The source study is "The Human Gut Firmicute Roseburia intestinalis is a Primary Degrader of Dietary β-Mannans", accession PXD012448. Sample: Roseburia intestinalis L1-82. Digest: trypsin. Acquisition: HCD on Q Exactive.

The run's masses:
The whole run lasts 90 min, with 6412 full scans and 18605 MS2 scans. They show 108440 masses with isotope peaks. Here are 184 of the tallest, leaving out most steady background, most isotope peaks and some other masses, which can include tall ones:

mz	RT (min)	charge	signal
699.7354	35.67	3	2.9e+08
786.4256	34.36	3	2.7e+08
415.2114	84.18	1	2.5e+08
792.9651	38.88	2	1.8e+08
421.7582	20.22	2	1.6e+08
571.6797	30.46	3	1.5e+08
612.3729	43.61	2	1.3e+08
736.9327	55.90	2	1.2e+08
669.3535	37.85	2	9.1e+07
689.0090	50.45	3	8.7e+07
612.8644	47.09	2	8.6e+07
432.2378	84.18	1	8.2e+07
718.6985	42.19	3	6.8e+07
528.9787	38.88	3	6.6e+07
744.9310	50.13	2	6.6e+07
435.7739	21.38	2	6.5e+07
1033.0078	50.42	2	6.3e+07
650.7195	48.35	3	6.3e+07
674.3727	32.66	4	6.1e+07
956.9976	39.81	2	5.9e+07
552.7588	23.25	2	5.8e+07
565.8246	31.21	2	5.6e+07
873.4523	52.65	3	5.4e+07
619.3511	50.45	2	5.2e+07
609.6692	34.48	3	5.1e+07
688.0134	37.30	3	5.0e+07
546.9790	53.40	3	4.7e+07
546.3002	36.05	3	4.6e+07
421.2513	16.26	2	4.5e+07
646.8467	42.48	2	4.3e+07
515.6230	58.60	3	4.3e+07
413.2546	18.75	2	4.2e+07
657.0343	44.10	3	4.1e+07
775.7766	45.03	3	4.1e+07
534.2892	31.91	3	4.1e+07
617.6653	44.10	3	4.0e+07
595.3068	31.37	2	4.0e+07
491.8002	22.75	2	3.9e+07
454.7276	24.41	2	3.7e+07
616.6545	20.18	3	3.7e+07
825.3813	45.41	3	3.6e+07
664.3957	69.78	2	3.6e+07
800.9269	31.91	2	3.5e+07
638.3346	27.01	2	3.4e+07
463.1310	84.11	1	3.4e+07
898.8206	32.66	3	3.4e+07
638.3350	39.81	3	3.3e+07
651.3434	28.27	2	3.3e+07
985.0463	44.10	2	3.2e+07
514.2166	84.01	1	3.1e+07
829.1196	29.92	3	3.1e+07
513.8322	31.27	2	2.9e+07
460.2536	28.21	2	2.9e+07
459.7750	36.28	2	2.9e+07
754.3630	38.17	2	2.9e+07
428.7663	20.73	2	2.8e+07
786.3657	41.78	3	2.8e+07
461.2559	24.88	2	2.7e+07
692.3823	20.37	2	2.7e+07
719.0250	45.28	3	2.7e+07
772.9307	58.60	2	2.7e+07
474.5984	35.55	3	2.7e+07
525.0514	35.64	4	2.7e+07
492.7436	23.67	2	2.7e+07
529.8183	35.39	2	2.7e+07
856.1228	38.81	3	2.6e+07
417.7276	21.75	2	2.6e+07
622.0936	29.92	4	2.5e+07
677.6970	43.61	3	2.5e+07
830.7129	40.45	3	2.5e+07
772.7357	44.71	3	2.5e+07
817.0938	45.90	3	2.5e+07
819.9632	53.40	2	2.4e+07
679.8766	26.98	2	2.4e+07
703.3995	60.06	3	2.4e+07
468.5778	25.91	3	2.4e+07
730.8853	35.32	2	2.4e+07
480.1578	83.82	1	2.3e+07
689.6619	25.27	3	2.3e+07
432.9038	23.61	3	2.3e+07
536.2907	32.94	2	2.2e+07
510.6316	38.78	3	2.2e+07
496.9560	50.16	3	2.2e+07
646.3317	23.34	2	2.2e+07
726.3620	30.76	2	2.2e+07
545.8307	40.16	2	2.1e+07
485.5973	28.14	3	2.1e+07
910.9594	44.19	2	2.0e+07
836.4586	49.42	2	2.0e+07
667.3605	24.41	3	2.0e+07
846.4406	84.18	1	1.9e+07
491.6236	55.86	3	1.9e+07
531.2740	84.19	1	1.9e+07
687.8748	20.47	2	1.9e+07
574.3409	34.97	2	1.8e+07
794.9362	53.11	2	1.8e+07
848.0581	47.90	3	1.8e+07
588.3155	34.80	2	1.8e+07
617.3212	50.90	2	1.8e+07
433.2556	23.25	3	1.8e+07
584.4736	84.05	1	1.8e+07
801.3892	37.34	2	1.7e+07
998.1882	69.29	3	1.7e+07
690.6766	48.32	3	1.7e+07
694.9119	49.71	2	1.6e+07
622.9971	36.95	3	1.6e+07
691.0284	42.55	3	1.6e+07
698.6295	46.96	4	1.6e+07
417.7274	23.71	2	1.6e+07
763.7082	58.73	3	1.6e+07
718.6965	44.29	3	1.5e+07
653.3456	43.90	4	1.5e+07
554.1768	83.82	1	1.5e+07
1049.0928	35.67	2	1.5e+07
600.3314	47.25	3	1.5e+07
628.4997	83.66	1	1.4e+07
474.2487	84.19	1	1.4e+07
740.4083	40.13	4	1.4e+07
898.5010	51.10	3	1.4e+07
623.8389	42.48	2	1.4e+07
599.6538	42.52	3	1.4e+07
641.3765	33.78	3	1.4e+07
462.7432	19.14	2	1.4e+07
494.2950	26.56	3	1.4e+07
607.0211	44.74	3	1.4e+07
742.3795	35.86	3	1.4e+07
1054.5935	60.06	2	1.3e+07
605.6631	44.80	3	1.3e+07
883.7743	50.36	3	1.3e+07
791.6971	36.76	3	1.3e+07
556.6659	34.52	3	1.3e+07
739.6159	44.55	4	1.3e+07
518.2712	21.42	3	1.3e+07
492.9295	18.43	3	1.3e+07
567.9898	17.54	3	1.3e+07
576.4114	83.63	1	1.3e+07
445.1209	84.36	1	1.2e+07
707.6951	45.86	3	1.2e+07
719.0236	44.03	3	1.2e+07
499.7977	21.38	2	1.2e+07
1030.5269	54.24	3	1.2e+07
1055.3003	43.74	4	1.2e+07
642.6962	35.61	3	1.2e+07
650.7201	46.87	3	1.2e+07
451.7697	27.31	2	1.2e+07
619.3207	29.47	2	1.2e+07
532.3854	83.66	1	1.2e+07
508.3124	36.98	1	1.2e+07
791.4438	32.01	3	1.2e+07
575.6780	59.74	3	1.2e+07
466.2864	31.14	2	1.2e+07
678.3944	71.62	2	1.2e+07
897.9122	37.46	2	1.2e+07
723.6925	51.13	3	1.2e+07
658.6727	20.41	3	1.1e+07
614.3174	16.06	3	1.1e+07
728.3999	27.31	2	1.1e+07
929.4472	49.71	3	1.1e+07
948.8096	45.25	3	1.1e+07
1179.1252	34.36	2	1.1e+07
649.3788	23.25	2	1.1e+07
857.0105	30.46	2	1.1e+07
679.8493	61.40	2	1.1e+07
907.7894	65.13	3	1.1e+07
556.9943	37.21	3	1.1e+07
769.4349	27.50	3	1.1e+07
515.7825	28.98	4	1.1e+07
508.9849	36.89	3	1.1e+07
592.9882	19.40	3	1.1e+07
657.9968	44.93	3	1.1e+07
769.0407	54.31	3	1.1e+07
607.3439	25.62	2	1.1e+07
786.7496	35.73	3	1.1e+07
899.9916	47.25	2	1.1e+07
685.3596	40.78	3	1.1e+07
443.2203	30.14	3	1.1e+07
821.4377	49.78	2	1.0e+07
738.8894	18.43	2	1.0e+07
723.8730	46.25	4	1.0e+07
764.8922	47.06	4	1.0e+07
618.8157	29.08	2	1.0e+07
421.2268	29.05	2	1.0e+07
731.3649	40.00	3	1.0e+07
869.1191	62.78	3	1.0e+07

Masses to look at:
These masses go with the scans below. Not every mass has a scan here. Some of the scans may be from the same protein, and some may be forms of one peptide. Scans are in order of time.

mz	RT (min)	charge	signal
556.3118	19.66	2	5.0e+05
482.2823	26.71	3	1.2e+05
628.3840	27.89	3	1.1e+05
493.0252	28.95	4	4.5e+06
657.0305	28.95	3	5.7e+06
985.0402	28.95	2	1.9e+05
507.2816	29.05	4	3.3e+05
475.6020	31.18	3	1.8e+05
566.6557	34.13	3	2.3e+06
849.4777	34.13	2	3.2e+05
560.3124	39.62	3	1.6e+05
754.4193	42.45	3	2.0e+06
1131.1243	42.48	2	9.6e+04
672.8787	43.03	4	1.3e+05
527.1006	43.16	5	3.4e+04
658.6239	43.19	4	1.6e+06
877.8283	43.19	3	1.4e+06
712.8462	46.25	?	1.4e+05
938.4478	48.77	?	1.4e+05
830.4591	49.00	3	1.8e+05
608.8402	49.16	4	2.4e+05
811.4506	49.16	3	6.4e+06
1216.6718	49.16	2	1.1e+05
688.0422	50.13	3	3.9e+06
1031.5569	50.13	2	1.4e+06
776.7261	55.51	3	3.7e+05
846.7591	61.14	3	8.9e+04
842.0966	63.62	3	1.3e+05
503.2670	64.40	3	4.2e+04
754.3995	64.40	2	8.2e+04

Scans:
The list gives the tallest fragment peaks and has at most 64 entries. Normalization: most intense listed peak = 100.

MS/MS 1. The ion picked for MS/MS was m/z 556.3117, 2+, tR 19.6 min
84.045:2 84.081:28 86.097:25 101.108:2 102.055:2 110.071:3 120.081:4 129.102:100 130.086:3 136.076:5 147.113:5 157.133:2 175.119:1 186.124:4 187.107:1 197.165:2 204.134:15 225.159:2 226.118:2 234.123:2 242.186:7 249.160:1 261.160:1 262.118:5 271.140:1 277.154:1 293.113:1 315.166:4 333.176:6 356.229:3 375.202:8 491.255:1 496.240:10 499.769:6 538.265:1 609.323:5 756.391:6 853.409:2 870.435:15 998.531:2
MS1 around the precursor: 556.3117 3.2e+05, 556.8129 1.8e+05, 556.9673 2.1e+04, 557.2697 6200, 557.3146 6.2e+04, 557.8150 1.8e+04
Proposed sequence: LKNFLYEGK
Est. probability: 99%
Explained peaks:
147.113,y1
204.134,y2
333.176,y3
496.240,y4
609.323,y5
756.391,y6
870.435,y7
998.531,y8
499.769,y8++
242.186,b2
356.229,b3
129.102,y1-H2O
130.086,y1-NH3
186.124,y2-H2O
187.107,y2-NH3
315.166,y3-H2O
853.409,y7-NH3
491.255,y8-NH3++
225.159,b2-NH3
234.123,int. NF-CO
249.160,int. LY-CO
261.160,int. FL
262.118,int. NF
277.154,int. LY
293.113,int. YE
375.202,int. NFL
538.265,int. NFLY
84.045,imm. E-H2O
84.081,imm. K-NH3
86.097,imm. L/I
101.108,imm. K
102.055,imm. E
120.081,imm. F
136.076,imm. Y

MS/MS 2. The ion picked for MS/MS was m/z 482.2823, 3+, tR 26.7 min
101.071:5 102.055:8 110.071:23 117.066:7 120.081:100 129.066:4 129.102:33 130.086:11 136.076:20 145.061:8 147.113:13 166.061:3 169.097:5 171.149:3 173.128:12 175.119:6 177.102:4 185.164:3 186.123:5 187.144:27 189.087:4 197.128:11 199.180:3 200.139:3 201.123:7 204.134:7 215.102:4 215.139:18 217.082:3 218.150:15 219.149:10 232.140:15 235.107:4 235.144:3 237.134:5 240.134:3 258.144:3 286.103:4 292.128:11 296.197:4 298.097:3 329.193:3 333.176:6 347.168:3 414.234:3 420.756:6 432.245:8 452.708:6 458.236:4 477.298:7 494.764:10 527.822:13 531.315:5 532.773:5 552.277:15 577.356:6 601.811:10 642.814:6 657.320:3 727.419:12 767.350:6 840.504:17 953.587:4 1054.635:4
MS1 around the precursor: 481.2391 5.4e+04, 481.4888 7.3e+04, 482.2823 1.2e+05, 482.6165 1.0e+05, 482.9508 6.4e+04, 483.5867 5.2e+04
Proposed sequence: SGFVTIIGRPNVGK
Est. probability: 99%
Explained peaks:
147.113,y1
204.134,y2
727.419,y7
840.504,y8
420.756,y8++
953.587,y9
477.298,y9++
1054.635,y10
527.822,y10++
577.356,y11++
145.061,b2
292.128,b3
129.102,y1-H2O
130.086,y1-NH3
186.123,y2-H2O
117.066,a2
120.081,imm. F

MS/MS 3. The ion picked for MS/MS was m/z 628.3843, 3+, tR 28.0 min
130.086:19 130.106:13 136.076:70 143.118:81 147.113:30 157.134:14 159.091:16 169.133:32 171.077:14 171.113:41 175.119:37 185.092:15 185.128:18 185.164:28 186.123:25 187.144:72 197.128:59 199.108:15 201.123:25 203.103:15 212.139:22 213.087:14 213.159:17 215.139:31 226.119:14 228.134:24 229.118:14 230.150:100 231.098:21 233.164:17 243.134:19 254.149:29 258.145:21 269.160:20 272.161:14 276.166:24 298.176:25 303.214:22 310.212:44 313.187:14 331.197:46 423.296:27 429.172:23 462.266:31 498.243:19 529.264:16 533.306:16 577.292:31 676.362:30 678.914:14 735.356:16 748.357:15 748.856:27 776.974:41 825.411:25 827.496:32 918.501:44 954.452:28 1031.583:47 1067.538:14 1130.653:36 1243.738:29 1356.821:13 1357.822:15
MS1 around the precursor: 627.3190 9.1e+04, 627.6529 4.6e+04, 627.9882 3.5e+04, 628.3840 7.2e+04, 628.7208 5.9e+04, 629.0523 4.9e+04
Proposed sequence: TKTPVILVINKVDTVSR
Est. probability: 99%
Explained peaks:
175.119,y1
462.266,y4
577.292,y5
676.362,y6
918.501,y8
1031.583,y9
1130.653,y10
1243.738,y11
1356.821,y12
678.914,y12++
776.974,y14++
827.496,y15++
230.150,b2
331.197,b3
212.139,b2-H2O
313.187,b3-H2O
298.176,int. TPV
310.212,int. PVI
423.296,int. PVIL
1357.822,y12 iso1

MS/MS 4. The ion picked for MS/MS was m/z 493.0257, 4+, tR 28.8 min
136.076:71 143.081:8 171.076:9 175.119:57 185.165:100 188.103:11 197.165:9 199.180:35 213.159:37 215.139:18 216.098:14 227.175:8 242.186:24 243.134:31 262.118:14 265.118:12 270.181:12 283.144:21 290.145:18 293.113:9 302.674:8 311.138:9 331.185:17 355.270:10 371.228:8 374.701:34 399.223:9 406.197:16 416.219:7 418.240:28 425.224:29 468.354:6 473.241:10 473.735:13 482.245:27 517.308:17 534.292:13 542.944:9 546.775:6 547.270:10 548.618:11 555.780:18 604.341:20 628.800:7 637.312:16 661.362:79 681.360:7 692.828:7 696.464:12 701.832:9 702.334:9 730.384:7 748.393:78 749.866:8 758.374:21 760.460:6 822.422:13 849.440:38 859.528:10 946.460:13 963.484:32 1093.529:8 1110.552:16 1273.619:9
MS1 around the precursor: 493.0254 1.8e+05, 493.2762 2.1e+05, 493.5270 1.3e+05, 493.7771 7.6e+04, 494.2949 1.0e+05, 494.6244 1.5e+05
Proposed sequence: VLIKLEYFNTSGSVKDR
Est. probability: 99%
Explained peaks:
175.119,y1
290.145,y2
418.240,y3
517.308,y4
604.341,y5
302.674,y5++
661.362,y6
331.185,y6++
748.393,y7
374.701,y7++
849.440,y8
425.224,y8++
963.484,y9
482.245,y9++
1110.552,y10
555.780,y10++
1273.619,y11
637.312,y11++
701.832,y12++
758.374,y13++
822.422,y14++
548.618,y14+++
213.159,b2
696.464,b6
859.528,b7
730.384,y7-H2O
416.219,y8-H2O++
946.460,y9-NH3
473.241,y9-H2O++
473.735,y9-NH3++
1093.529,y10-NH3
546.775,y10-H2O++
547.270,y10-NH3++
628.800,y11-NH3++
692.828,y12-H2O++
749.866,y13-NH3++
185.165,a2
188.103,int. NT-CO
199.180,int. LI-CO
215.139,int. LE-CO
216.098,int. NT
227.175,int. LI
242.186,int. IK
243.134,int. LE
262.118,int. FN
265.118,int. EY-CO
283.144,int. YF-CO
293.113,int. EY
311.138,int. YF
355.270,int. LIK
371.228,int. KLE
406.197,int. LEY
468.354,int. LIKL
534.292,int. KLEY
136.076,imm. Y
702.334,y12++ iso1

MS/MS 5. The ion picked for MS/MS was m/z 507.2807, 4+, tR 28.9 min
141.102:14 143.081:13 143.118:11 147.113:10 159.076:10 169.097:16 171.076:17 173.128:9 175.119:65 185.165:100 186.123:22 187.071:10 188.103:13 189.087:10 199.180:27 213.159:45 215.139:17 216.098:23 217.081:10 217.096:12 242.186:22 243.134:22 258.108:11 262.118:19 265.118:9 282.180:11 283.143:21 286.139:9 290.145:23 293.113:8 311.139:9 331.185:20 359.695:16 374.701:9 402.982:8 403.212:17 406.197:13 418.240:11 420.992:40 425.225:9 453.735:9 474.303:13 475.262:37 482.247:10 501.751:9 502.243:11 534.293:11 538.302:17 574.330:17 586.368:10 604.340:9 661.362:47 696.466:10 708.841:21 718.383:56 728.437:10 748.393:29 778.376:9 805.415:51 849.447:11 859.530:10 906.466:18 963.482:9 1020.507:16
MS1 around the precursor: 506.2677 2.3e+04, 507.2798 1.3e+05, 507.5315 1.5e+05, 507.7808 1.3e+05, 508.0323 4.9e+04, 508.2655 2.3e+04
Proposed sequence: unassigned

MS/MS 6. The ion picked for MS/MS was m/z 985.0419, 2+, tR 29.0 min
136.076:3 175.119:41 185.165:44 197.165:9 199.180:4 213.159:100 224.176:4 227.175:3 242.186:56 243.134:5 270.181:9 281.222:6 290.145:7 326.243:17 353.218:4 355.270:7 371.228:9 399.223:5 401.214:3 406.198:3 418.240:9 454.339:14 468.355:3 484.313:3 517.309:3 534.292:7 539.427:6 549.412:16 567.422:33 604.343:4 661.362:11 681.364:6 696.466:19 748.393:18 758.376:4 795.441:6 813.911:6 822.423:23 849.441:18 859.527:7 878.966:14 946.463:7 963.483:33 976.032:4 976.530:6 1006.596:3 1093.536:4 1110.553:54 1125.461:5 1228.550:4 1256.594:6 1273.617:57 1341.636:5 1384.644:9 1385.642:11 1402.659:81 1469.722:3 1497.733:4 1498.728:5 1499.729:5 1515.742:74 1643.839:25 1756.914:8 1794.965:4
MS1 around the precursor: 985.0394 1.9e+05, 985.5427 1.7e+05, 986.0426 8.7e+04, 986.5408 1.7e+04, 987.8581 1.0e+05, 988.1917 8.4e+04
Same neutral mass as scan 4, at another charge and at about the same time. Recurring here: that scan's y6, y7, y8, y9, y10, y11, y13++ and y14++.
Proposed sequence: VLIKLEYFNTSGSVKDR
Est. probability: 99%
Explained peaks:
175.119,y1
290.145,y2
418.240,y3
517.309,y4
604.343,y5
661.362,y6
748.393,y7
849.441,y8
963.483,y9
1110.553,y10
1273.617,y11
1402.659,y12
1515.742,y13
758.376,y13++
1643.839,y14
822.423,y14++
1756.914,y15
878.966,y15++
213.159,b2
326.243,b3
454.339,b4
567.422,b5
696.466,b6
859.527,b7
1006.596,b8
1794.965,b16
401.214,y3-NH3
946.463,y9-NH3
1256.594,y11-NH3
1384.644,y12-H2O
1385.642,y12-NH3
1497.733,y13-H2O
1498.728,y13-NH3
813.911,y14-NH3++
549.412,b5-H2O
185.165,a2
539.427,a5
976.032,parent-H2O++
976.530,parent-NH3++
199.180,int. LI-CO
227.175,int. LI
242.186,int. IK
243.134,int. LE
353.218,int. KLE-H2O
355.270,int. LIK
371.228,int. KLE
406.198,int. LEY
468.355,int. LIKL
484.313,int. IKLE
534.292,int. KLEY
136.076,imm. Y
1499.729,y13-NH3 iso1

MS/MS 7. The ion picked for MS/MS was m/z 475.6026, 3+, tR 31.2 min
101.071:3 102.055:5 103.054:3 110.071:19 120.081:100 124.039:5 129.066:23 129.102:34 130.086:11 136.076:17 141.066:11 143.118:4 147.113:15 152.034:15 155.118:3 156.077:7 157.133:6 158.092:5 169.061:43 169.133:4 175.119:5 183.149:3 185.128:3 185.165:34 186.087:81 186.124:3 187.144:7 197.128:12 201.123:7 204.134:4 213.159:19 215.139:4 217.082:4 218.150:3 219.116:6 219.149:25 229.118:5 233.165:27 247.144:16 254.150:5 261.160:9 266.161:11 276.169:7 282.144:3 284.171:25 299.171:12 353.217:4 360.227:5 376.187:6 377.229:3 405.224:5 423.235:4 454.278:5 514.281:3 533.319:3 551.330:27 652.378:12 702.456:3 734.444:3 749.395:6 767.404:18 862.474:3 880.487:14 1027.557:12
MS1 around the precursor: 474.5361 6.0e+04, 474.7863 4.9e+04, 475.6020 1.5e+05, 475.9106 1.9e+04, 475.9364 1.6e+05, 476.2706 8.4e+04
Proposed sequence: GQIVFLDTPGIHK
Est. probability: 99%
Explained peaks:
147.113,y1
284.171,y2
454.278,y4
551.330,y5
276.169,y5++
652.378,y6
767.404,y7
880.487,y8
1027.557,y9
514.281,y9++
186.087,b2
299.171,b3
129.102,y1-H2O
130.086,y1-NH3
266.161,y2-H2O
749.395,y7-H2O
862.474,y8-H2O
169.061,b2-NH3
282.144,b3-NH3
158.092,a2
185.165,int. IV-CO
201.123,int. LD-CO
213.159,int. IV
217.082,int. DT
219.149,int. VF-CO
229.118,int. LD
233.165,int. FL-CO
247.144,int. VF
261.160,int. FL
360.227,int. IVF
376.187,int. FLD
405.224,int. PGIH
101.071,imm. Q
110.071,imm. H
120.081,imm. F

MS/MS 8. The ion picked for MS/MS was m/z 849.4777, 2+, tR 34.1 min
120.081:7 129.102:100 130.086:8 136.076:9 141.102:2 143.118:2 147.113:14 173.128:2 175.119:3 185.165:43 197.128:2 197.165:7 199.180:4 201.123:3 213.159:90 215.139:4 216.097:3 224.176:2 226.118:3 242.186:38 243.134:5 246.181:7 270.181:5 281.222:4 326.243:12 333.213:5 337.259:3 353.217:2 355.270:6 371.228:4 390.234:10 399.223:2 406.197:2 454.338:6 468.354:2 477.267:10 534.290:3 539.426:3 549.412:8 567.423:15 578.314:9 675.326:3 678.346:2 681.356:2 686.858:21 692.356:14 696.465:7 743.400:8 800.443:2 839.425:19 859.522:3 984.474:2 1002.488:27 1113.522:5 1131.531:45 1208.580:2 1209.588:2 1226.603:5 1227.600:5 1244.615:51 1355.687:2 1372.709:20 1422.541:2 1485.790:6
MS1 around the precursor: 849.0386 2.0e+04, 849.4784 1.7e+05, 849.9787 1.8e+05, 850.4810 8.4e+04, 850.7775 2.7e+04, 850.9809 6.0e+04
Against scan 6, the neutral mass is about 271.13 Da lighter. Shared peaks include that scan's b2, b3, b4, b5, b6 and b7. Shifted by that mass: scan 6's y3 to 147.113 (y1 here), y4 to 246.181 (y2 here), y5 to 333.213 (y3 here), y6 to 390.234 (y4 here), y7 to 477.267 (y5 here).
Proposed sequence: VLIKLEYFNTSGSVK
Est. probability: 99%
Explained peaks:
147.113,y1
246.181,y2
333.213,y3
390.234,y4
477.267,y5
578.314,y6
692.356,y7
839.425,y8
1002.488,y9
1131.531,y10
1244.615,y11
1372.709,y12
686.858,y12++
1485.790,y13
743.400,y13++
213.159,b2
326.243,b3
454.338,b4
567.423,b5
696.465,b6
859.522,b7
129.102,y1-H2O
130.086,y1-NH3
675.326,y7-NH3
984.474,y9-H2O
1113.522,y10-H2O
1226.603,y11-H2O
1355.687,y12-NH3
678.346,y12-NH3++
549.412,b5-H2O
185.165,a2
539.426,a5
215.139,int. LE-CO
216.097,int. NT
242.186,int. IK
243.134,int. LE
353.217,int. KLE-H2O
355.270,int. LIK
371.228,int. KLE
406.197,int. LEY
468.354,int. LIKL
534.290,int. KLEY
120.081,imm. F
136.076,imm. Y
1227.600,y11-H2O iso1

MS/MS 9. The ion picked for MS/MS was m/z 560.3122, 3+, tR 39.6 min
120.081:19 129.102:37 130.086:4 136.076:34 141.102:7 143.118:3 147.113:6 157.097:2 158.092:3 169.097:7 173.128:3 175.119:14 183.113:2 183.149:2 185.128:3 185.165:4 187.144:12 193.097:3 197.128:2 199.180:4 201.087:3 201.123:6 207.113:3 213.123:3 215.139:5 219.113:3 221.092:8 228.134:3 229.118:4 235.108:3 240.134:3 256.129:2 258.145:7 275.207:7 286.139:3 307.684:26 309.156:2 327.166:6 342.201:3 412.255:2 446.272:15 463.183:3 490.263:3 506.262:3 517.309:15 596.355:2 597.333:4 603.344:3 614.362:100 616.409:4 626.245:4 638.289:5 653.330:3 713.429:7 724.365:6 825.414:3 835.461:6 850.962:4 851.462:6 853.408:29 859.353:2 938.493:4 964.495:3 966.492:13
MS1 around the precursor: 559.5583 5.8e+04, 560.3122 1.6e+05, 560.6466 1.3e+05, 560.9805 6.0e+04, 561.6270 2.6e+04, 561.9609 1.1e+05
Proposed sequence: KVYDFAEIVPASALR
Est. probability: 99%
Explained peaks:
175.119,y1
446.272,y4
517.309,y5
614.362,y6
307.684,y6++
713.429,y7
506.262,b4
653.330,b5
327.166,b5++
724.365,b6
853.408,b7
966.492,b8
158.092,y1-NH3
596.355,y6-H2O
597.333,y6-NH3
825.414,a7
938.493,a8
141.102,int. PA-CO
169.097,int. PA
185.128,int. AL
197.128,int. VP
201.087,int. AE
219.113,int. FA
256.129,int. PAS
342.201,int. EIV
463.183,int. DFAE
120.081,imm. F
136.076,imm. Y

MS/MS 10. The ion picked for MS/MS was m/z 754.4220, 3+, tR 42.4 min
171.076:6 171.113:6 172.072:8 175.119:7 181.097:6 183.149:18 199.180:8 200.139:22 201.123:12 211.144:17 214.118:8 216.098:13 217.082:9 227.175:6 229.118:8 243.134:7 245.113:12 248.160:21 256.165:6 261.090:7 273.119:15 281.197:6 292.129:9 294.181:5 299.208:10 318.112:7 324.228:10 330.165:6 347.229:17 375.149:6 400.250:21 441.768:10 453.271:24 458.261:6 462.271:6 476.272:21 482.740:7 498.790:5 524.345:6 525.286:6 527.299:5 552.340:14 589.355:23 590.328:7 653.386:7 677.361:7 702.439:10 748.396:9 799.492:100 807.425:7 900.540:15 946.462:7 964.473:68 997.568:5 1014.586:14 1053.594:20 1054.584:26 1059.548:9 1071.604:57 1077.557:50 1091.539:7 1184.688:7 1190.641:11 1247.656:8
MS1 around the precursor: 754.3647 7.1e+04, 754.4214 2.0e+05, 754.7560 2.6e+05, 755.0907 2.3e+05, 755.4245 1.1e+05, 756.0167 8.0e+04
Proposed sequence: AKVYQSATDLIGNTPLLEVTK
Est. probability: 99%
Explained peaks:
248.160,y2
347.229,y3
476.272,y4
589.355,y5
702.439,y6
799.492,y7
400.250,y7++
900.540,y8
1014.586,y9
1071.604,y10
1184.688,y11
200.139,b2
299.208,b3
462.271,b4
590.328,b5
677.361,b6
748.396,b7
964.473,b9
482.740,b9++
1077.557,b10
1190.641,b11
1247.656,b12
458.261,y4-H2O
441.768,y8-H2O++
498.790,y9-H2O++
1053.594,y10-H2O
1054.584,y10-NH3
527.299,y10-H2O++
281.197,b3-H2O
946.462,b9-H2O
1059.548,b10-H2O
171.113,int. IG
172.072,int. GN
183.149,int. PL-CO
199.180,int. LI-CO
201.123,int. VT
211.144,int. PL
216.098,int. QS
217.082,int. TD
227.175,int. LI
229.118,int. DL
243.134,int. LE
273.119,int. GNT
292.129,int. YQ
324.228,int. PLL
330.165,int. TDL
375.149,int. SATD
453.271,int. PLLE
552.340,int. PLLEV
653.386,int. PLLEVT

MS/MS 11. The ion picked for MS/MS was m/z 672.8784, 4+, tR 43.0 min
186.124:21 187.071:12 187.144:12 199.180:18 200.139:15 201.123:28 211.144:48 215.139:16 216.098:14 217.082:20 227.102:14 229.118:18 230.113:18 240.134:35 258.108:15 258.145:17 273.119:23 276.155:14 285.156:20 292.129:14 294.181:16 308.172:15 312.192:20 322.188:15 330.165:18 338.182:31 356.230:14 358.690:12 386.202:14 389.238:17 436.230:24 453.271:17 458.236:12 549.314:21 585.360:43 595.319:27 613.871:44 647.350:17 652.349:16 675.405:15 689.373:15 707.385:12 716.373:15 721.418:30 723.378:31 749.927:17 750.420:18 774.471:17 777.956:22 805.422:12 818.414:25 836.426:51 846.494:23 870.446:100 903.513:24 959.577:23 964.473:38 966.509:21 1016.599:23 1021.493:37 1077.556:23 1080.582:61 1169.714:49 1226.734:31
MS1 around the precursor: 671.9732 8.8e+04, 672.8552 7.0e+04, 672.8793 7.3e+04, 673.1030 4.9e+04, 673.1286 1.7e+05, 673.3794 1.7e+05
Proposed sequence: (cam)-AKVYQSATDLIGNTPLLEVTKLEK
Est. probability: 20%
Other contenders: AK(cam)VYQSATDLIGNTPLLEVTKLEK, 15%; anything else, 65%
The site of the modification is ambiguous.
Explained peaks (best match):
276.155,y2
389.238,y3
846.494,y7
959.577,y8
1169.714,y10
585.360,y10++
721.418,y13++
777.956,y14++
356.230,b3
647.350,b5
805.422,b7
1021.493,b9
258.145,y2-H2O
240.134,b2-NH3
716.373,b6-H2O
358.690,b6-H2O++
273.119,int. GNT
285.156,int. IGN
294.181,int. TPL-H2O
312.192,int. TPL
330.165,int. TDL
386.202,int. IGNT
453.271,int. PLLE

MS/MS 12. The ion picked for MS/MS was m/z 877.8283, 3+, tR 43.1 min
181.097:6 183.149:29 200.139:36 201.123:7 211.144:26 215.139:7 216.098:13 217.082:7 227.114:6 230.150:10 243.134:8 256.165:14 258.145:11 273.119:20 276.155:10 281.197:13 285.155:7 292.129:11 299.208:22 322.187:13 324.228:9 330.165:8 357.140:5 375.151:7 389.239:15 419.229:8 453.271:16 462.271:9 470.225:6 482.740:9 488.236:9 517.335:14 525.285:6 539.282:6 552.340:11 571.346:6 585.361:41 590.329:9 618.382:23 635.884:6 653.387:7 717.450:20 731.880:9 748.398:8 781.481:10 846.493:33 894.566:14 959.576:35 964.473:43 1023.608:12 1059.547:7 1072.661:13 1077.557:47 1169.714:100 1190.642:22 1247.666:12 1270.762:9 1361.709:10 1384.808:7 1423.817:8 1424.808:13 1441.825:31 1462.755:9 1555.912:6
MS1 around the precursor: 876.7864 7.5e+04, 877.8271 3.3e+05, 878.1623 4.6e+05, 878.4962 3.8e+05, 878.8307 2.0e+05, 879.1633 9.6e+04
Against scan 10, this peptide measures about 370.22 Da heavier. Shared peaks include scan 10's b4, b5, b7, b9, b9++, b10, b11 and b12. Shifted by that mass: that scan's y2 to 618.382 (y5 here), y3 to 717.450 (y6 here), y4 to 846.493 (y7 here), y5 to 959.576 (y8 here), y6 to 1072.661 (y9 here).
Proposed sequence: AKVYQSATDLIGNTPLLEVTKLEK
Est. probability: 99%
Explained peaks:
276.155,y2
389.239,y3
517.335,y4
618.382,y5
717.450,y6
846.493,y7
959.576,y8
1072.661,y9
1169.714,y10
585.361,y10++
1270.762,y11
635.884,y11++
1384.808,y12
1441.825,y13
200.139,b2
299.208,b3
462.271,b4
590.329,b5
748.398,b7
964.473,b9
482.740,b9++
1077.557,b10
539.282,b10++
1190.642,b11
1247.666,b12
1361.709,b13
1462.755,b14
731.880,b14++
258.145,y2-H2O
1423.817,y13-H2O
1424.808,y13-NH3
281.197,b3-H2O
1059.547,b10-H2O
183.149,int. PL-CO
201.123,int. VT
211.144,int. PL
215.139,int. LE-CO
216.098,int. QS
217.082,int. TD
230.150,int. TK
243.134,int. LE
273.119,int. GNT
285.155,int. IGN
292.129,int. YQ
324.228,int. PLL
330.165,int. TDL
375.151,int. SATD
453.271,int. PLLE
552.340,int. PLLEV
653.387,int. PLLEVT

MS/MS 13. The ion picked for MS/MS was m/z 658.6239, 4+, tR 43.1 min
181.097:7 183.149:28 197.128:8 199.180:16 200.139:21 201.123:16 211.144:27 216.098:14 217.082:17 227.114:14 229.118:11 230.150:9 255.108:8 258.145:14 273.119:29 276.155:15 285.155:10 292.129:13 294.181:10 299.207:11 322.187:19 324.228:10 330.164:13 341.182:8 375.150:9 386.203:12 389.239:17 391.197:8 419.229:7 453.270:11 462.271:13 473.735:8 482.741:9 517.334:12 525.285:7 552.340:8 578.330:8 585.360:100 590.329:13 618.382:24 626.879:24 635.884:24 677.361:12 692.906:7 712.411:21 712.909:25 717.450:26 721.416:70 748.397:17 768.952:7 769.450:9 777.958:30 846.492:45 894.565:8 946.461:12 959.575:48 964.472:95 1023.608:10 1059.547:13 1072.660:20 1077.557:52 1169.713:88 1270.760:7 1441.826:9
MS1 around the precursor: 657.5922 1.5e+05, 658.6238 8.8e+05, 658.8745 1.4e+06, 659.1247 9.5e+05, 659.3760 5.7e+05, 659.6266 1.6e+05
Same neutral mass as scan 12, at another charge and at about the same time. The peaks in common include that scan's y7, y8, y9, y10, y10++, y11, y11++ and y13.
Proposed sequence: AKVYQSATDLIGNTPLLEVTKLEK
Est. probability: 99%
Explained peaks:
276.155,y2
389.239,y3
517.334,y4
618.382,y5
717.450,y6
846.492,y7
959.575,y8
1072.660,y9
1169.713,y10
585.360,y10++
1270.760,y11
635.884,y11++
692.906,y12++
1441.826,y13
721.416,y13++
777.958,y14++
200.139,b2
299.207,b3
462.271,b4
590.329,b5
677.361,b6
748.397,b7
964.472,b9
482.741,b9++
1077.557,b10
258.145,y2-H2O
626.879,y11-H2O++
712.411,y13-H2O++
712.909,y13-NH3++
768.952,y14-H2O++
769.450,y14-NH3++
946.461,b9-H2O
473.735,b9-H2O++
1059.547,b10-H2O
183.149,int. PL-CO
201.123,int. VT
211.144,int. PL
216.098,int. QS
217.082,int. TD
229.118,int. DL
230.150,int. TK
255.108,int. GNT-H2O
273.119,int. GNT
285.155,int. IGN
292.129,int. YQ
324.228,int. PLL
330.164,int. TDL
375.150,int. SATD
386.203,int. IGNT
391.197,int. VYQ
453.270,int. PLLE
552.340,int. PLLEV

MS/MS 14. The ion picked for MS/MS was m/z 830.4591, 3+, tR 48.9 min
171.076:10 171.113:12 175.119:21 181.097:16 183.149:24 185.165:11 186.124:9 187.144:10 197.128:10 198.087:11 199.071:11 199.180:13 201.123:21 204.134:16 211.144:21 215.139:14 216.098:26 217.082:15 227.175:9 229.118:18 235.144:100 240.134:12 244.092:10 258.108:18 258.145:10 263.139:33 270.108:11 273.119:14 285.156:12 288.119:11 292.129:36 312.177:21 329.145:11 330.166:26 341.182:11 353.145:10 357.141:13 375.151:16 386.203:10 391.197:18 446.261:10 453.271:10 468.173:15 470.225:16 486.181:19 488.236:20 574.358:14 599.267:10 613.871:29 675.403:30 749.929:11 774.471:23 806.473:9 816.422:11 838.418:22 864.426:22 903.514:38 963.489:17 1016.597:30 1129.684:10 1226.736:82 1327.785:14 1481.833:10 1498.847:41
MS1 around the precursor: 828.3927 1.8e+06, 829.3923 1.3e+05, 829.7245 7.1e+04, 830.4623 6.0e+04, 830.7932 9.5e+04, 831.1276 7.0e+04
Proposed sequence: VYQSATDLIGNTPLLEVTKLEK(cam)
Est. probability: 70%
Other contenders: anything else, 30%
Explained peaks:
204.134,y1
446.261,y3
574.358,y4
675.403,y5
774.471,y6
903.514,y7
1016.597,y8
1129.684,y9
1226.736,y10
613.871,y10++
1327.785,y11
1498.847,y13
749.929,y13++
806.473,y14++
263.139,b2
391.197,b3
186.124,y1-H2O
1481.833,y13-NH3
235.144,a2
171.113,int. IG
183.149,int. PL-CO
198.087,int. QS-H2O
199.071,int. TD-H2O
199.180,int. LI-CO
201.123,int. VT
211.144,int. PL
216.098,int. QS
217.082,int. TD
227.175,int. LI
229.118,int. DL
270.108,int. ATD-H2O
273.119,int. GNT
285.156,int. IGN
288.119,int. ATD
292.129,int. YQ
330.166,int. TDL
375.151,int. SATD
386.203,int. IGNT
453.271,int. PLLE

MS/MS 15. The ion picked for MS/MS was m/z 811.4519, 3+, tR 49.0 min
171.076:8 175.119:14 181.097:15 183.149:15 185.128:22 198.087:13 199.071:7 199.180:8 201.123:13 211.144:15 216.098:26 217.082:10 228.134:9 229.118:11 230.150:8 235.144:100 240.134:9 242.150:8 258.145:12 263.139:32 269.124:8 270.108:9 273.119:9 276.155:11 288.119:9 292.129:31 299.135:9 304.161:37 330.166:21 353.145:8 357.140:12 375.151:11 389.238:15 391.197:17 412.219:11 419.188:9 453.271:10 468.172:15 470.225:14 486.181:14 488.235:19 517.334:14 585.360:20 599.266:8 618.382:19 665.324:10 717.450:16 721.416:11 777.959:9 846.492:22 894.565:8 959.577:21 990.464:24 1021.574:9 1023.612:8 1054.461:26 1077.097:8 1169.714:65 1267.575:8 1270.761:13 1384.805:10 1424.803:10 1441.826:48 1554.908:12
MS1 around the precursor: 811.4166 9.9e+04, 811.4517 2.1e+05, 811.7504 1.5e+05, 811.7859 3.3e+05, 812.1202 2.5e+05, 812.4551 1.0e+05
Relative to scan 12, this peptide measures about 199.13 Da lighter. Recurring here: scan 12's y6, y7, y8, y10, y10++, y11, y12 and y13. Shifted by that mass: scan 12's b4 to 263.139 (b2 here), b5 to 391.197 (b3 here).
Proposed sequence: VYQSATDLIGNTPLLEVTKLEK
Est. probability: 99%
Explained peaks:
276.155,y2
389.238,y3
517.334,y4
618.382,y5
717.450,y6
846.492,y7
959.577,y8
1169.714,y10
585.360,y10++
1270.761,y11
1384.805,y12
1441.826,y13
721.416,y13++
1554.908,y14
777.959,y14++
1021.574,y19++
263.139,b2
391.197,b3
258.145,y2-H2O
1424.803,y13-NH3
1077.097,y20-NH3++
235.144,a2
183.149,int. PL-CO
198.087,int. QS-H2O
199.071,int. TD-H2O
201.123,int. VT
211.144,int. PL
216.098,int. QS
217.082,int. TD
229.118,int. DL
230.150,int. TK
270.108,int. ATD-H2O
273.119,int. GNT
288.119,int. ATD
292.129,int. YQ
330.166,int. TDL
375.151,int. SATD
453.271,int. PLLE

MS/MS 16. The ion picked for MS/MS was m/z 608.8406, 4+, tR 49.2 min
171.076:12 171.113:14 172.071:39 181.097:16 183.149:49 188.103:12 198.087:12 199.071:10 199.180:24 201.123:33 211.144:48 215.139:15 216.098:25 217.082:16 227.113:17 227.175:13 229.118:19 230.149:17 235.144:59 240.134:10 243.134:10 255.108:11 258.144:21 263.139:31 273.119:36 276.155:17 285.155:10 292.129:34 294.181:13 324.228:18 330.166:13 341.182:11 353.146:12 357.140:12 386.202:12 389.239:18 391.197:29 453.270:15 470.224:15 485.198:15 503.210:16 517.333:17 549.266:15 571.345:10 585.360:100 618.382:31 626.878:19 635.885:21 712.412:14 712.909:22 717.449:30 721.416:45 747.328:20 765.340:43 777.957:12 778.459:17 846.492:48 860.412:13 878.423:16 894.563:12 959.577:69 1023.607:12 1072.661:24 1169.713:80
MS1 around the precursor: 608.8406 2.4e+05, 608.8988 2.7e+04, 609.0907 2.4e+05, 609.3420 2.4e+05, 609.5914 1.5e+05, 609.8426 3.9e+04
The same neutral mass as scan 15, in a different charge state and at about the same time. The peaks in common include that scan's y5, y6, y7, y8, y10, y10++, y13++ and y14++.
Proposed sequence: VYQSATDLIGNTPLLEVTKLEK
Est. probability: 99%
Explained peaks:
276.155,y2
389.239,y3
517.333,y4
618.382,y5
717.449,y6
846.492,y7
959.577,y8
1072.661,y9
1169.713,y10
585.360,y10++
635.885,y11++
721.416,y13++
777.957,y14++
263.139,b2
391.197,b3
549.266,b5
765.340,b7
878.423,b8
258.144,y2-H2O
626.878,y11-H2O++
712.412,y13-H2O++
712.909,y13-NH3++
747.328,b7-H2O
860.412,b8-H2O
235.144,a2
171.113,int. IG
172.071,int. GN
183.149,int. PL-CO
188.103,int. QS-CO
198.087,int. QS-H2O
199.071,int. TD-H2O
199.180,int. LI-CO
201.123,int. VT
211.144,int. PL
215.139,int. LE-CO
216.098,int. QS
217.082,int. TD
227.175,int. LI
229.118,int. DL
230.149,int. TK
243.134,int. LE
255.108,int. GNT-H2O
273.119,int. GNT
285.155,int. IGN
292.129,int. YQ
324.228,int. PLL
330.166,int. TDL
386.202,int. IGNT
453.270,int. PLLE
778.459,y14++ iso1

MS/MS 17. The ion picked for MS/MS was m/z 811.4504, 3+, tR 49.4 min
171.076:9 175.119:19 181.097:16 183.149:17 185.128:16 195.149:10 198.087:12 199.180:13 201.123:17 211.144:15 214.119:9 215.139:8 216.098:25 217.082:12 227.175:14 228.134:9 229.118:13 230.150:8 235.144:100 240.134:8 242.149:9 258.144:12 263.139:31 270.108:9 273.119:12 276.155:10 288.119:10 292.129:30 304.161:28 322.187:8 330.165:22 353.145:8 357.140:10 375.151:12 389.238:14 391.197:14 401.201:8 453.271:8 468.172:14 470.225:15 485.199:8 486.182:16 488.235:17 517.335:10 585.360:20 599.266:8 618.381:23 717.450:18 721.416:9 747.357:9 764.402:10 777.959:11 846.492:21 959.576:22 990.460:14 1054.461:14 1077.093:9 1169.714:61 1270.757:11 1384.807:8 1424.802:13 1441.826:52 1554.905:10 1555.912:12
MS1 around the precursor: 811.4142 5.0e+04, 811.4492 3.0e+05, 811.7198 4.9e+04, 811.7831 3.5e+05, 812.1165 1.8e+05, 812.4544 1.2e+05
The same neutral mass as scan 16, at another charge and at about the same time. Shared peaks include scan 16's y5, y6, y7, y8, y10, y10++, y13++ and y14++.
Proposed sequence: VYQSATDLIGNTPLLEVTKLEK
Est. probability: 99%
Explained peaks:
276.155,y2
389.238,y3
517.335,y4
618.381,y5
717.450,y6
846.492,y7
959.576,y8
1169.714,y10
585.360,y10++
1270.757,y11
1384.807,y12
1441.826,y13
721.416,y13++
1554.905,y14
777.959,y14++
263.139,b2
391.197,b3
258.144,y2-H2O
1424.802,y13-NH3
1077.093,y20-NH3++
235.144,a2
183.149,int. PL-CO
198.087,int. QS-H2O
199.180,int. LI-CO
201.123,int. VT
211.144,int. PL
216.098,int. QS
217.082,int. TD
227.175,int. LI
229.118,int. DL
230.150,int. TK
270.108,int. ATD-H2O
273.119,int. GNT
288.119,int. ATD
292.129,int. YQ
330.165,int. TDL
375.151,int. SATD
401.201,int. ATDL
453.271,int. PLLE
1555.912,y14 iso1

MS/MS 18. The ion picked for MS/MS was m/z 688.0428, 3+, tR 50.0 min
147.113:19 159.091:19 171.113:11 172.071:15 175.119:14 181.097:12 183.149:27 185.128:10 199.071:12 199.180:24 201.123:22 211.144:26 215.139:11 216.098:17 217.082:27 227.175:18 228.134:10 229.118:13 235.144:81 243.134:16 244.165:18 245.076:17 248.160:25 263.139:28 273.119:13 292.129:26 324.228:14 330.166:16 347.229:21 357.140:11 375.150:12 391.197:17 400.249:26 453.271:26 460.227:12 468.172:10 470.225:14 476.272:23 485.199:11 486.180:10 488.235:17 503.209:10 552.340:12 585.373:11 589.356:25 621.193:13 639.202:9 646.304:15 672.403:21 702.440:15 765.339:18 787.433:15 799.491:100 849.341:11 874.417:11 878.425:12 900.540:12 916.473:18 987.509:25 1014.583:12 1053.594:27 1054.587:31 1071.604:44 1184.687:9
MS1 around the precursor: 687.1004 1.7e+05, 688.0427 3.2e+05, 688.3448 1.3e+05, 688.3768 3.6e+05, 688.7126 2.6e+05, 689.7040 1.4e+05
Against scan 10, this peptide measures about 199.14 Da lighter. Shared peaks include scan 10's y5, y6, y7, y7++, y8, y9, y10 and y11. Shifted by that mass: scan 10's b4 to 263.139 (b2 here), b5 to 391.197 (b3 here), b9 to 765.339 (b7 here), b10 to 878.425 (b8 here).
Proposed sequence: VYQSATDLIGNTPLLEVTK
Est. probability: 99%
Explained peaks:
147.113,y1
248.160,y2
347.229,y3
476.272,y4
589.356,y5
702.440,y6
799.491,y7
400.249,y7++
900.540,y8
1014.583,y9
1071.604,y10
1184.687,y11
263.139,b2
391.197,b3
765.339,b7
878.425,b8
1053.594,y10-H2O
235.144,a2
171.113,int. IG
172.071,int. GN
183.149,int. PL-CO
199.071,int. TD-H2O
199.180,int. LI-CO
201.123,int. VT
211.144,int. PL
215.139,int. LE-CO
216.098,int. QS
217.082,int. TD
227.175,int. LI
229.118,int. DL
243.134,int. LE
273.119,int. GNT
292.129,int. YQ
324.228,int. PLL
330.166,int. TDL
375.150,int. SATD
453.271,int. PLLE
552.340,int. PLLEV

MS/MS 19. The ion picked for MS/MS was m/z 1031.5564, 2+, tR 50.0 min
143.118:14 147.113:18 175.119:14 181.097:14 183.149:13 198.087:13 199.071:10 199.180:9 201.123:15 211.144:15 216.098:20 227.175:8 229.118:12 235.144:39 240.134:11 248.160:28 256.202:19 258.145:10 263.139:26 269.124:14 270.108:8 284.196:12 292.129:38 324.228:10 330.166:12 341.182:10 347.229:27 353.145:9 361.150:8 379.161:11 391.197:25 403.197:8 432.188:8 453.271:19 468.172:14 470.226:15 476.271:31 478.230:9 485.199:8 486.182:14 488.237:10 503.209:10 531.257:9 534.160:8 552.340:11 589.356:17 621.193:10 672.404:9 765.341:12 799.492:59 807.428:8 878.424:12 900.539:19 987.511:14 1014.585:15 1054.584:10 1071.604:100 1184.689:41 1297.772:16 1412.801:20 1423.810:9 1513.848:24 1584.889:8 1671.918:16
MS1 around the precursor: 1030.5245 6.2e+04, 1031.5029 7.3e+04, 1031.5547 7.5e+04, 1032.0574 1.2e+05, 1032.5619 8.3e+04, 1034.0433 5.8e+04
Same neutral mass as scan 18, in a different charge state and at about the same time. Shared peaks include that scan's y3, y4, y5, y7, y8, y9, y10 and y11.
Proposed sequence: VYQSATDLIGNTPLLEVTK
Est. probability: 99%
Explained peaks:
147.113,y1
248.160,y2
347.229,y3
476.271,y4
589.356,y5
799.492,y7
900.539,y8
1014.585,y9
1071.604,y10
1184.689,y11
1297.772,y12
1412.801,y13
1513.848,y14
1584.889,y15
1671.918,y16
263.139,b2
391.197,b3
478.230,b4
765.341,b7
878.424,b8
1054.584,y10-NH3
531.257,b5-H2O
235.144,a2
183.149,int. PL-CO
198.087,int. QS-H2O
199.180,int. LI-CO
201.123,int. VT
211.144,int. PL
216.098,int. QS
227.175,int. LI
229.118,int. DL
284.196,int. LIG
292.129,int. YQ
324.228,int. PLL
330.166,int. TDL
361.150,int. YQS-H2O
379.161,int. YQS
453.271,int. PLLE
552.340,int. PLLEV

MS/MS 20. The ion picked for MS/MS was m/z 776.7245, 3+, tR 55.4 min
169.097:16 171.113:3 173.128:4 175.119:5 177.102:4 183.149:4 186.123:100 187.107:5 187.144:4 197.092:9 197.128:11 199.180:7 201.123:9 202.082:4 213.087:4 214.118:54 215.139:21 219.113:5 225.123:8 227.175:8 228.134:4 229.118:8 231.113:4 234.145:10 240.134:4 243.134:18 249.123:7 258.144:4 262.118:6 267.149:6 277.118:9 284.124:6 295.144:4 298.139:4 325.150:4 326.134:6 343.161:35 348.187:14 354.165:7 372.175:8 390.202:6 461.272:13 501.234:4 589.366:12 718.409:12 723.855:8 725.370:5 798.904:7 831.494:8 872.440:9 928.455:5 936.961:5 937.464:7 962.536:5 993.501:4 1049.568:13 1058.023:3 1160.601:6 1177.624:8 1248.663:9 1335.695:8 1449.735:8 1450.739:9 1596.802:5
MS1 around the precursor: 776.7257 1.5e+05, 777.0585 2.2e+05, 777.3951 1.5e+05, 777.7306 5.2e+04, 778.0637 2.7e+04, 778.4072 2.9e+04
Proposed sequence: NVEIEFFNSAQSMIEKLNSK
Est. probability: 99%
Explained peaks:
234.145,y2
348.187,y3
461.272,y4
589.366,y5
718.409,y6
831.494,y7
962.536,y8
1049.568,y9
1177.624,y10
1248.663,y11
1335.695,y12
1449.735,y13
725.370,y13++
1596.802,y14
798.904,y14++
872.440,y15++
936.961,y16++
993.501,y17++
1058.023,y18++
214.118,b2
343.161,b3
1160.601,y10-NH3
928.455,y16-NH3++
197.092,b2-NH3
325.150,b3-H2O
326.134,b3-NH3
186.123,a2
201.123,int. VE-CO
202.082,int. NS
215.139,int. EI-CO
225.123,int. EI-H2O
228.134,int. LN
229.118,int. VE
240.134,int. EK-H2O
243.134,int. EI
249.123,int. EF-CO
258.144,int. EK
262.118,int. FN
267.149,int. FF-CO
277.118,int. EF
295.144,int. FF
354.165,int. EIE-H2O
372.175,int. EIE
390.202,int. IEF
937.464,y16++ iso1
1450.739,y13 iso1

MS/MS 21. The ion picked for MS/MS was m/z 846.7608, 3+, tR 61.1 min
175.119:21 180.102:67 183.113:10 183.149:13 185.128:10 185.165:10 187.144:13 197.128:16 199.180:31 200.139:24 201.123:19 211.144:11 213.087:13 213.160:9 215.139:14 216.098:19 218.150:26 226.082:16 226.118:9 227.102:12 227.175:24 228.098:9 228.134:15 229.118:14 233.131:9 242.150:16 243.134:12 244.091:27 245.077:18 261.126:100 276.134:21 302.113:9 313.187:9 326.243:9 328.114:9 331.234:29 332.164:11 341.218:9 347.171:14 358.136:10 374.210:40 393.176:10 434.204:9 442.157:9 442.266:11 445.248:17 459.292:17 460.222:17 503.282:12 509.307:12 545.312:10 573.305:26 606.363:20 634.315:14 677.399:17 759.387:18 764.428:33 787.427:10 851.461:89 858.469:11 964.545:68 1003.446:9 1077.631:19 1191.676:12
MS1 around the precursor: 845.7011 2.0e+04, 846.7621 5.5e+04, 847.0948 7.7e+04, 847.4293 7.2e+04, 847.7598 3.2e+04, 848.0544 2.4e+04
Proposed sequence: IM(ox)IAGAWDETNENLLSSAFQIAK
Est. probability: 99%
Explained peaks:
218.150,y2
331.234,y3
459.292,y4
606.363,y5
677.399,y6
764.428,y7
851.461,y8
964.545,y9
1077.631,y10
1191.676,y11
261.126,b2
374.210,b3
445.248,b4
573.305,b6
759.387,b7
1003.446,b9
200.139,y2-H2O
201.123,y2-NH3
442.266,y4-NH3
197.128,b2-CH4SO
509.307,b6-CH4SO
233.131,a2
545.312,a6
185.128,int. IA
199.180,int. LL-CO
216.098,int. TN
226.082,int. NE-H2O
227.175,int. LL
228.134,int. NL
242.150,int. QI
244.091,int. NE
245.077,int. DE
276.134,int. FQ
302.113,int. WD
313.187,int. QIA
332.164,int. M(ox)IA
341.218,int. NLL
347.171,int. AFQ
358.136,int. NEN
393.176,int. SSAF
434.204,int. SAFQ

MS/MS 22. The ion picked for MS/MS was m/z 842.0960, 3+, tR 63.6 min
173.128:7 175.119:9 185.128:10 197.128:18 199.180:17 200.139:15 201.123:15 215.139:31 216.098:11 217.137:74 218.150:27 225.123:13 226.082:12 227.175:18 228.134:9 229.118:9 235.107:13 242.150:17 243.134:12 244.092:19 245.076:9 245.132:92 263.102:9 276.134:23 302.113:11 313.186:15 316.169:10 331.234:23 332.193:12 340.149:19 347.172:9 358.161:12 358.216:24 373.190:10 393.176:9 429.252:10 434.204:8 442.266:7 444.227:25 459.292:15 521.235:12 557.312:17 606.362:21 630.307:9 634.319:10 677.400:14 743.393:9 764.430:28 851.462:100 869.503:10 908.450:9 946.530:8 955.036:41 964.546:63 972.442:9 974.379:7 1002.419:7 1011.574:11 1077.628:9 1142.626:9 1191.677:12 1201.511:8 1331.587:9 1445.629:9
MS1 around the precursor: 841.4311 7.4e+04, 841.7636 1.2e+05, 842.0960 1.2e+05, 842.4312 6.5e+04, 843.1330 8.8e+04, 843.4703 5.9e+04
Proposed sequence: IMIAGAWDETNENLLSSAFQIAK as its M+2 isotope
Est. probability: 99%
Explained peaks:
218.150,y2
331.234,y3
459.292,y4
606.362,y5
677.400,y6
764.430,y7
851.462,y8
964.546,y9
1077.628,y10
1191.677,y11
245.132,b2
358.216,b3
429.252,b4
557.312,b6
743.393,b7
1331.587,b12
1445.629,b13
200.139,y2-H2O
201.123,y2-NH3
442.266,y4-NH3
946.530,y9-H2O
217.137,a2
185.128,int. IA
199.180,int. LL-CO
216.098,int. TN
226.082,int. NE-H2O
227.175,int. LL
228.134,int. NL
242.150,int. QI
244.092,int. NE
245.076,int. DE
276.134,int. FQ
302.113,int. WD
313.186,int. QIA
316.169,int. MIA
347.172,int. AFQ
373.190,int. MIAG
393.176,int. SSAF
434.204,int. SAFQ

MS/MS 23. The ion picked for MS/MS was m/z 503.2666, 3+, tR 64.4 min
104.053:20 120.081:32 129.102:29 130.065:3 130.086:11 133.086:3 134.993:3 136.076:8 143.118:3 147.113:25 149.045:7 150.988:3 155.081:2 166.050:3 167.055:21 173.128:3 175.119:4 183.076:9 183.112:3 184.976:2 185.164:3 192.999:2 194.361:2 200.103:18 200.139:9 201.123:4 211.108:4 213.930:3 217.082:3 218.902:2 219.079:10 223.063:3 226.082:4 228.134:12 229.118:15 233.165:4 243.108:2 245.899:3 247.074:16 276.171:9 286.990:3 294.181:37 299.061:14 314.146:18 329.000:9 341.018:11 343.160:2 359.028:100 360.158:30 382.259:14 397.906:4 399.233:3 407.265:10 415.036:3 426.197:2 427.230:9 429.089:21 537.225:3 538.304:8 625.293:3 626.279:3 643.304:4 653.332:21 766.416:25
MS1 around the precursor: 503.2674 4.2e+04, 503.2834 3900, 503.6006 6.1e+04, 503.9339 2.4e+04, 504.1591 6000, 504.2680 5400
Proposed sequence: AQNLDTVLDMIFK
Est. probability: 99%
Explained peaks:
147.113,y1
294.181,y2
407.265,y3
538.304,y4
653.332,y5
766.416,y6
200.103,b2
314.146,b3
427.230,b4
643.304,b6
129.102,y1-H2O
130.086,y1-NH3
276.171,y2-H2O
183.076,b2-NH3
625.293,b6-H2O
626.279,b6-NH3
399.233,a4
343.160,int. NLD
360.158,int. LDM
104.053,imm. M
120.081,imm. F

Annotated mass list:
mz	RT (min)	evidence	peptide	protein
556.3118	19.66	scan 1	LKNFLYEGK	Putative TIGR00725 family protein (C7GHK3)
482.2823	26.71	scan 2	SGFVTIIGRPNVGK	era
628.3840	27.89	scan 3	TKTPVILVINKVDTVSR	era
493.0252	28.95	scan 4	VLIKLEYFNTSGSVKDR	cysK
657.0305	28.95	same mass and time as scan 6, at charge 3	VLIKLEYFNTSGSVKDR	cysK
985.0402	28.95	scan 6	VLIKLEYFNTSGSVKDR	cysK
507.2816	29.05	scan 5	not assigned	-
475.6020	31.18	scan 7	GQIVFLDTPGIHK	era
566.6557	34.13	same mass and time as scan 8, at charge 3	VLIKLEYFNTSGSVK	cysK
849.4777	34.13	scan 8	VLIKLEYFNTSGSVK	cysK
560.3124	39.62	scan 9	KVYDFAEIVPASALR	era
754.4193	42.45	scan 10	AKVYQSATDLIGNTPLLEVTK	cysK
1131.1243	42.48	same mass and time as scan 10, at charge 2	AKVYQSATDLIGNTPLLEVTK	cysK
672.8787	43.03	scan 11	(cam)-AKVYQSATDLIGNTPLLEVTKLEK (only a guess)	cysK, if the peptide is right
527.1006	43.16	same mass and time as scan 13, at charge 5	AKVYQSATDLIGNTPLLEVTKLEK	cysK
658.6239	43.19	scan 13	AKVYQSATDLIGNTPLLEVTKLEK	cysK
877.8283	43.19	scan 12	AKVYQSATDLIGNTPLLEVTKLEK	cysK
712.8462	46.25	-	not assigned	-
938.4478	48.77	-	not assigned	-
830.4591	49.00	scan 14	VYQSATDLIGNTPLLEVTKLEK(cam) (uncertain)	cysK, if the peptide is right
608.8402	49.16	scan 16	VYQSATDLIGNTPLLEVTKLEK	cysK
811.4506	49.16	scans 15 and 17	VYQSATDLIGNTPLLEVTKLEK	cysK
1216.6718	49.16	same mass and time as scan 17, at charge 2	VYQSATDLIGNTPLLEVTKLEK	cysK
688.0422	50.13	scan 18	VYQSATDLIGNTPLLEVTK	cysK
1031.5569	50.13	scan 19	VYQSATDLIGNTPLLEVTK	cysK
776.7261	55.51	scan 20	NVEIEFFNSAQSMIEKLNSK	Putative TIGR00725 family protein (C7GHK3)
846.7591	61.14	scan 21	IM(ox)IAGAWDETNENLLSSAFQIAK	Putative TIGR00725 family protein (C7GHK3)
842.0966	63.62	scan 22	IMIAGAWDETNENLLSSAFQIAK as its M+2 isotope	Putative TIGR00725 family protein (C7GHK3)
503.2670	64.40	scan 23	AQNLDTVLDMIFK	era
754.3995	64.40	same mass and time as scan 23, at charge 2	AQNLDTVLDMIFK	era

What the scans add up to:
- Scans 1, 20, 21 and 22: 3 peptides of Putative TIGR00725 family protein (RIL182_02584, C7GHK3). These scans cover residues 3-25, 133-141 and 148-167 of its 172 residues.
- Scans 2, 3, 7, 9 and 23: 5 peptides of GTPase Era (era, C7GAH2). These scans cover residues 7-20, 56-68, 115-131 and 143-170 of its 302 residues.
- Scans 4, 6, 8, 10, 12, 13, 15, 16, 17, 18 and 19: 6 peptides of cysteine synthase (cysK, C7GAZ8). These scans cover residues 2-25 and 33-49 of its 310 residues. Scans 11 and 14 may belong here too.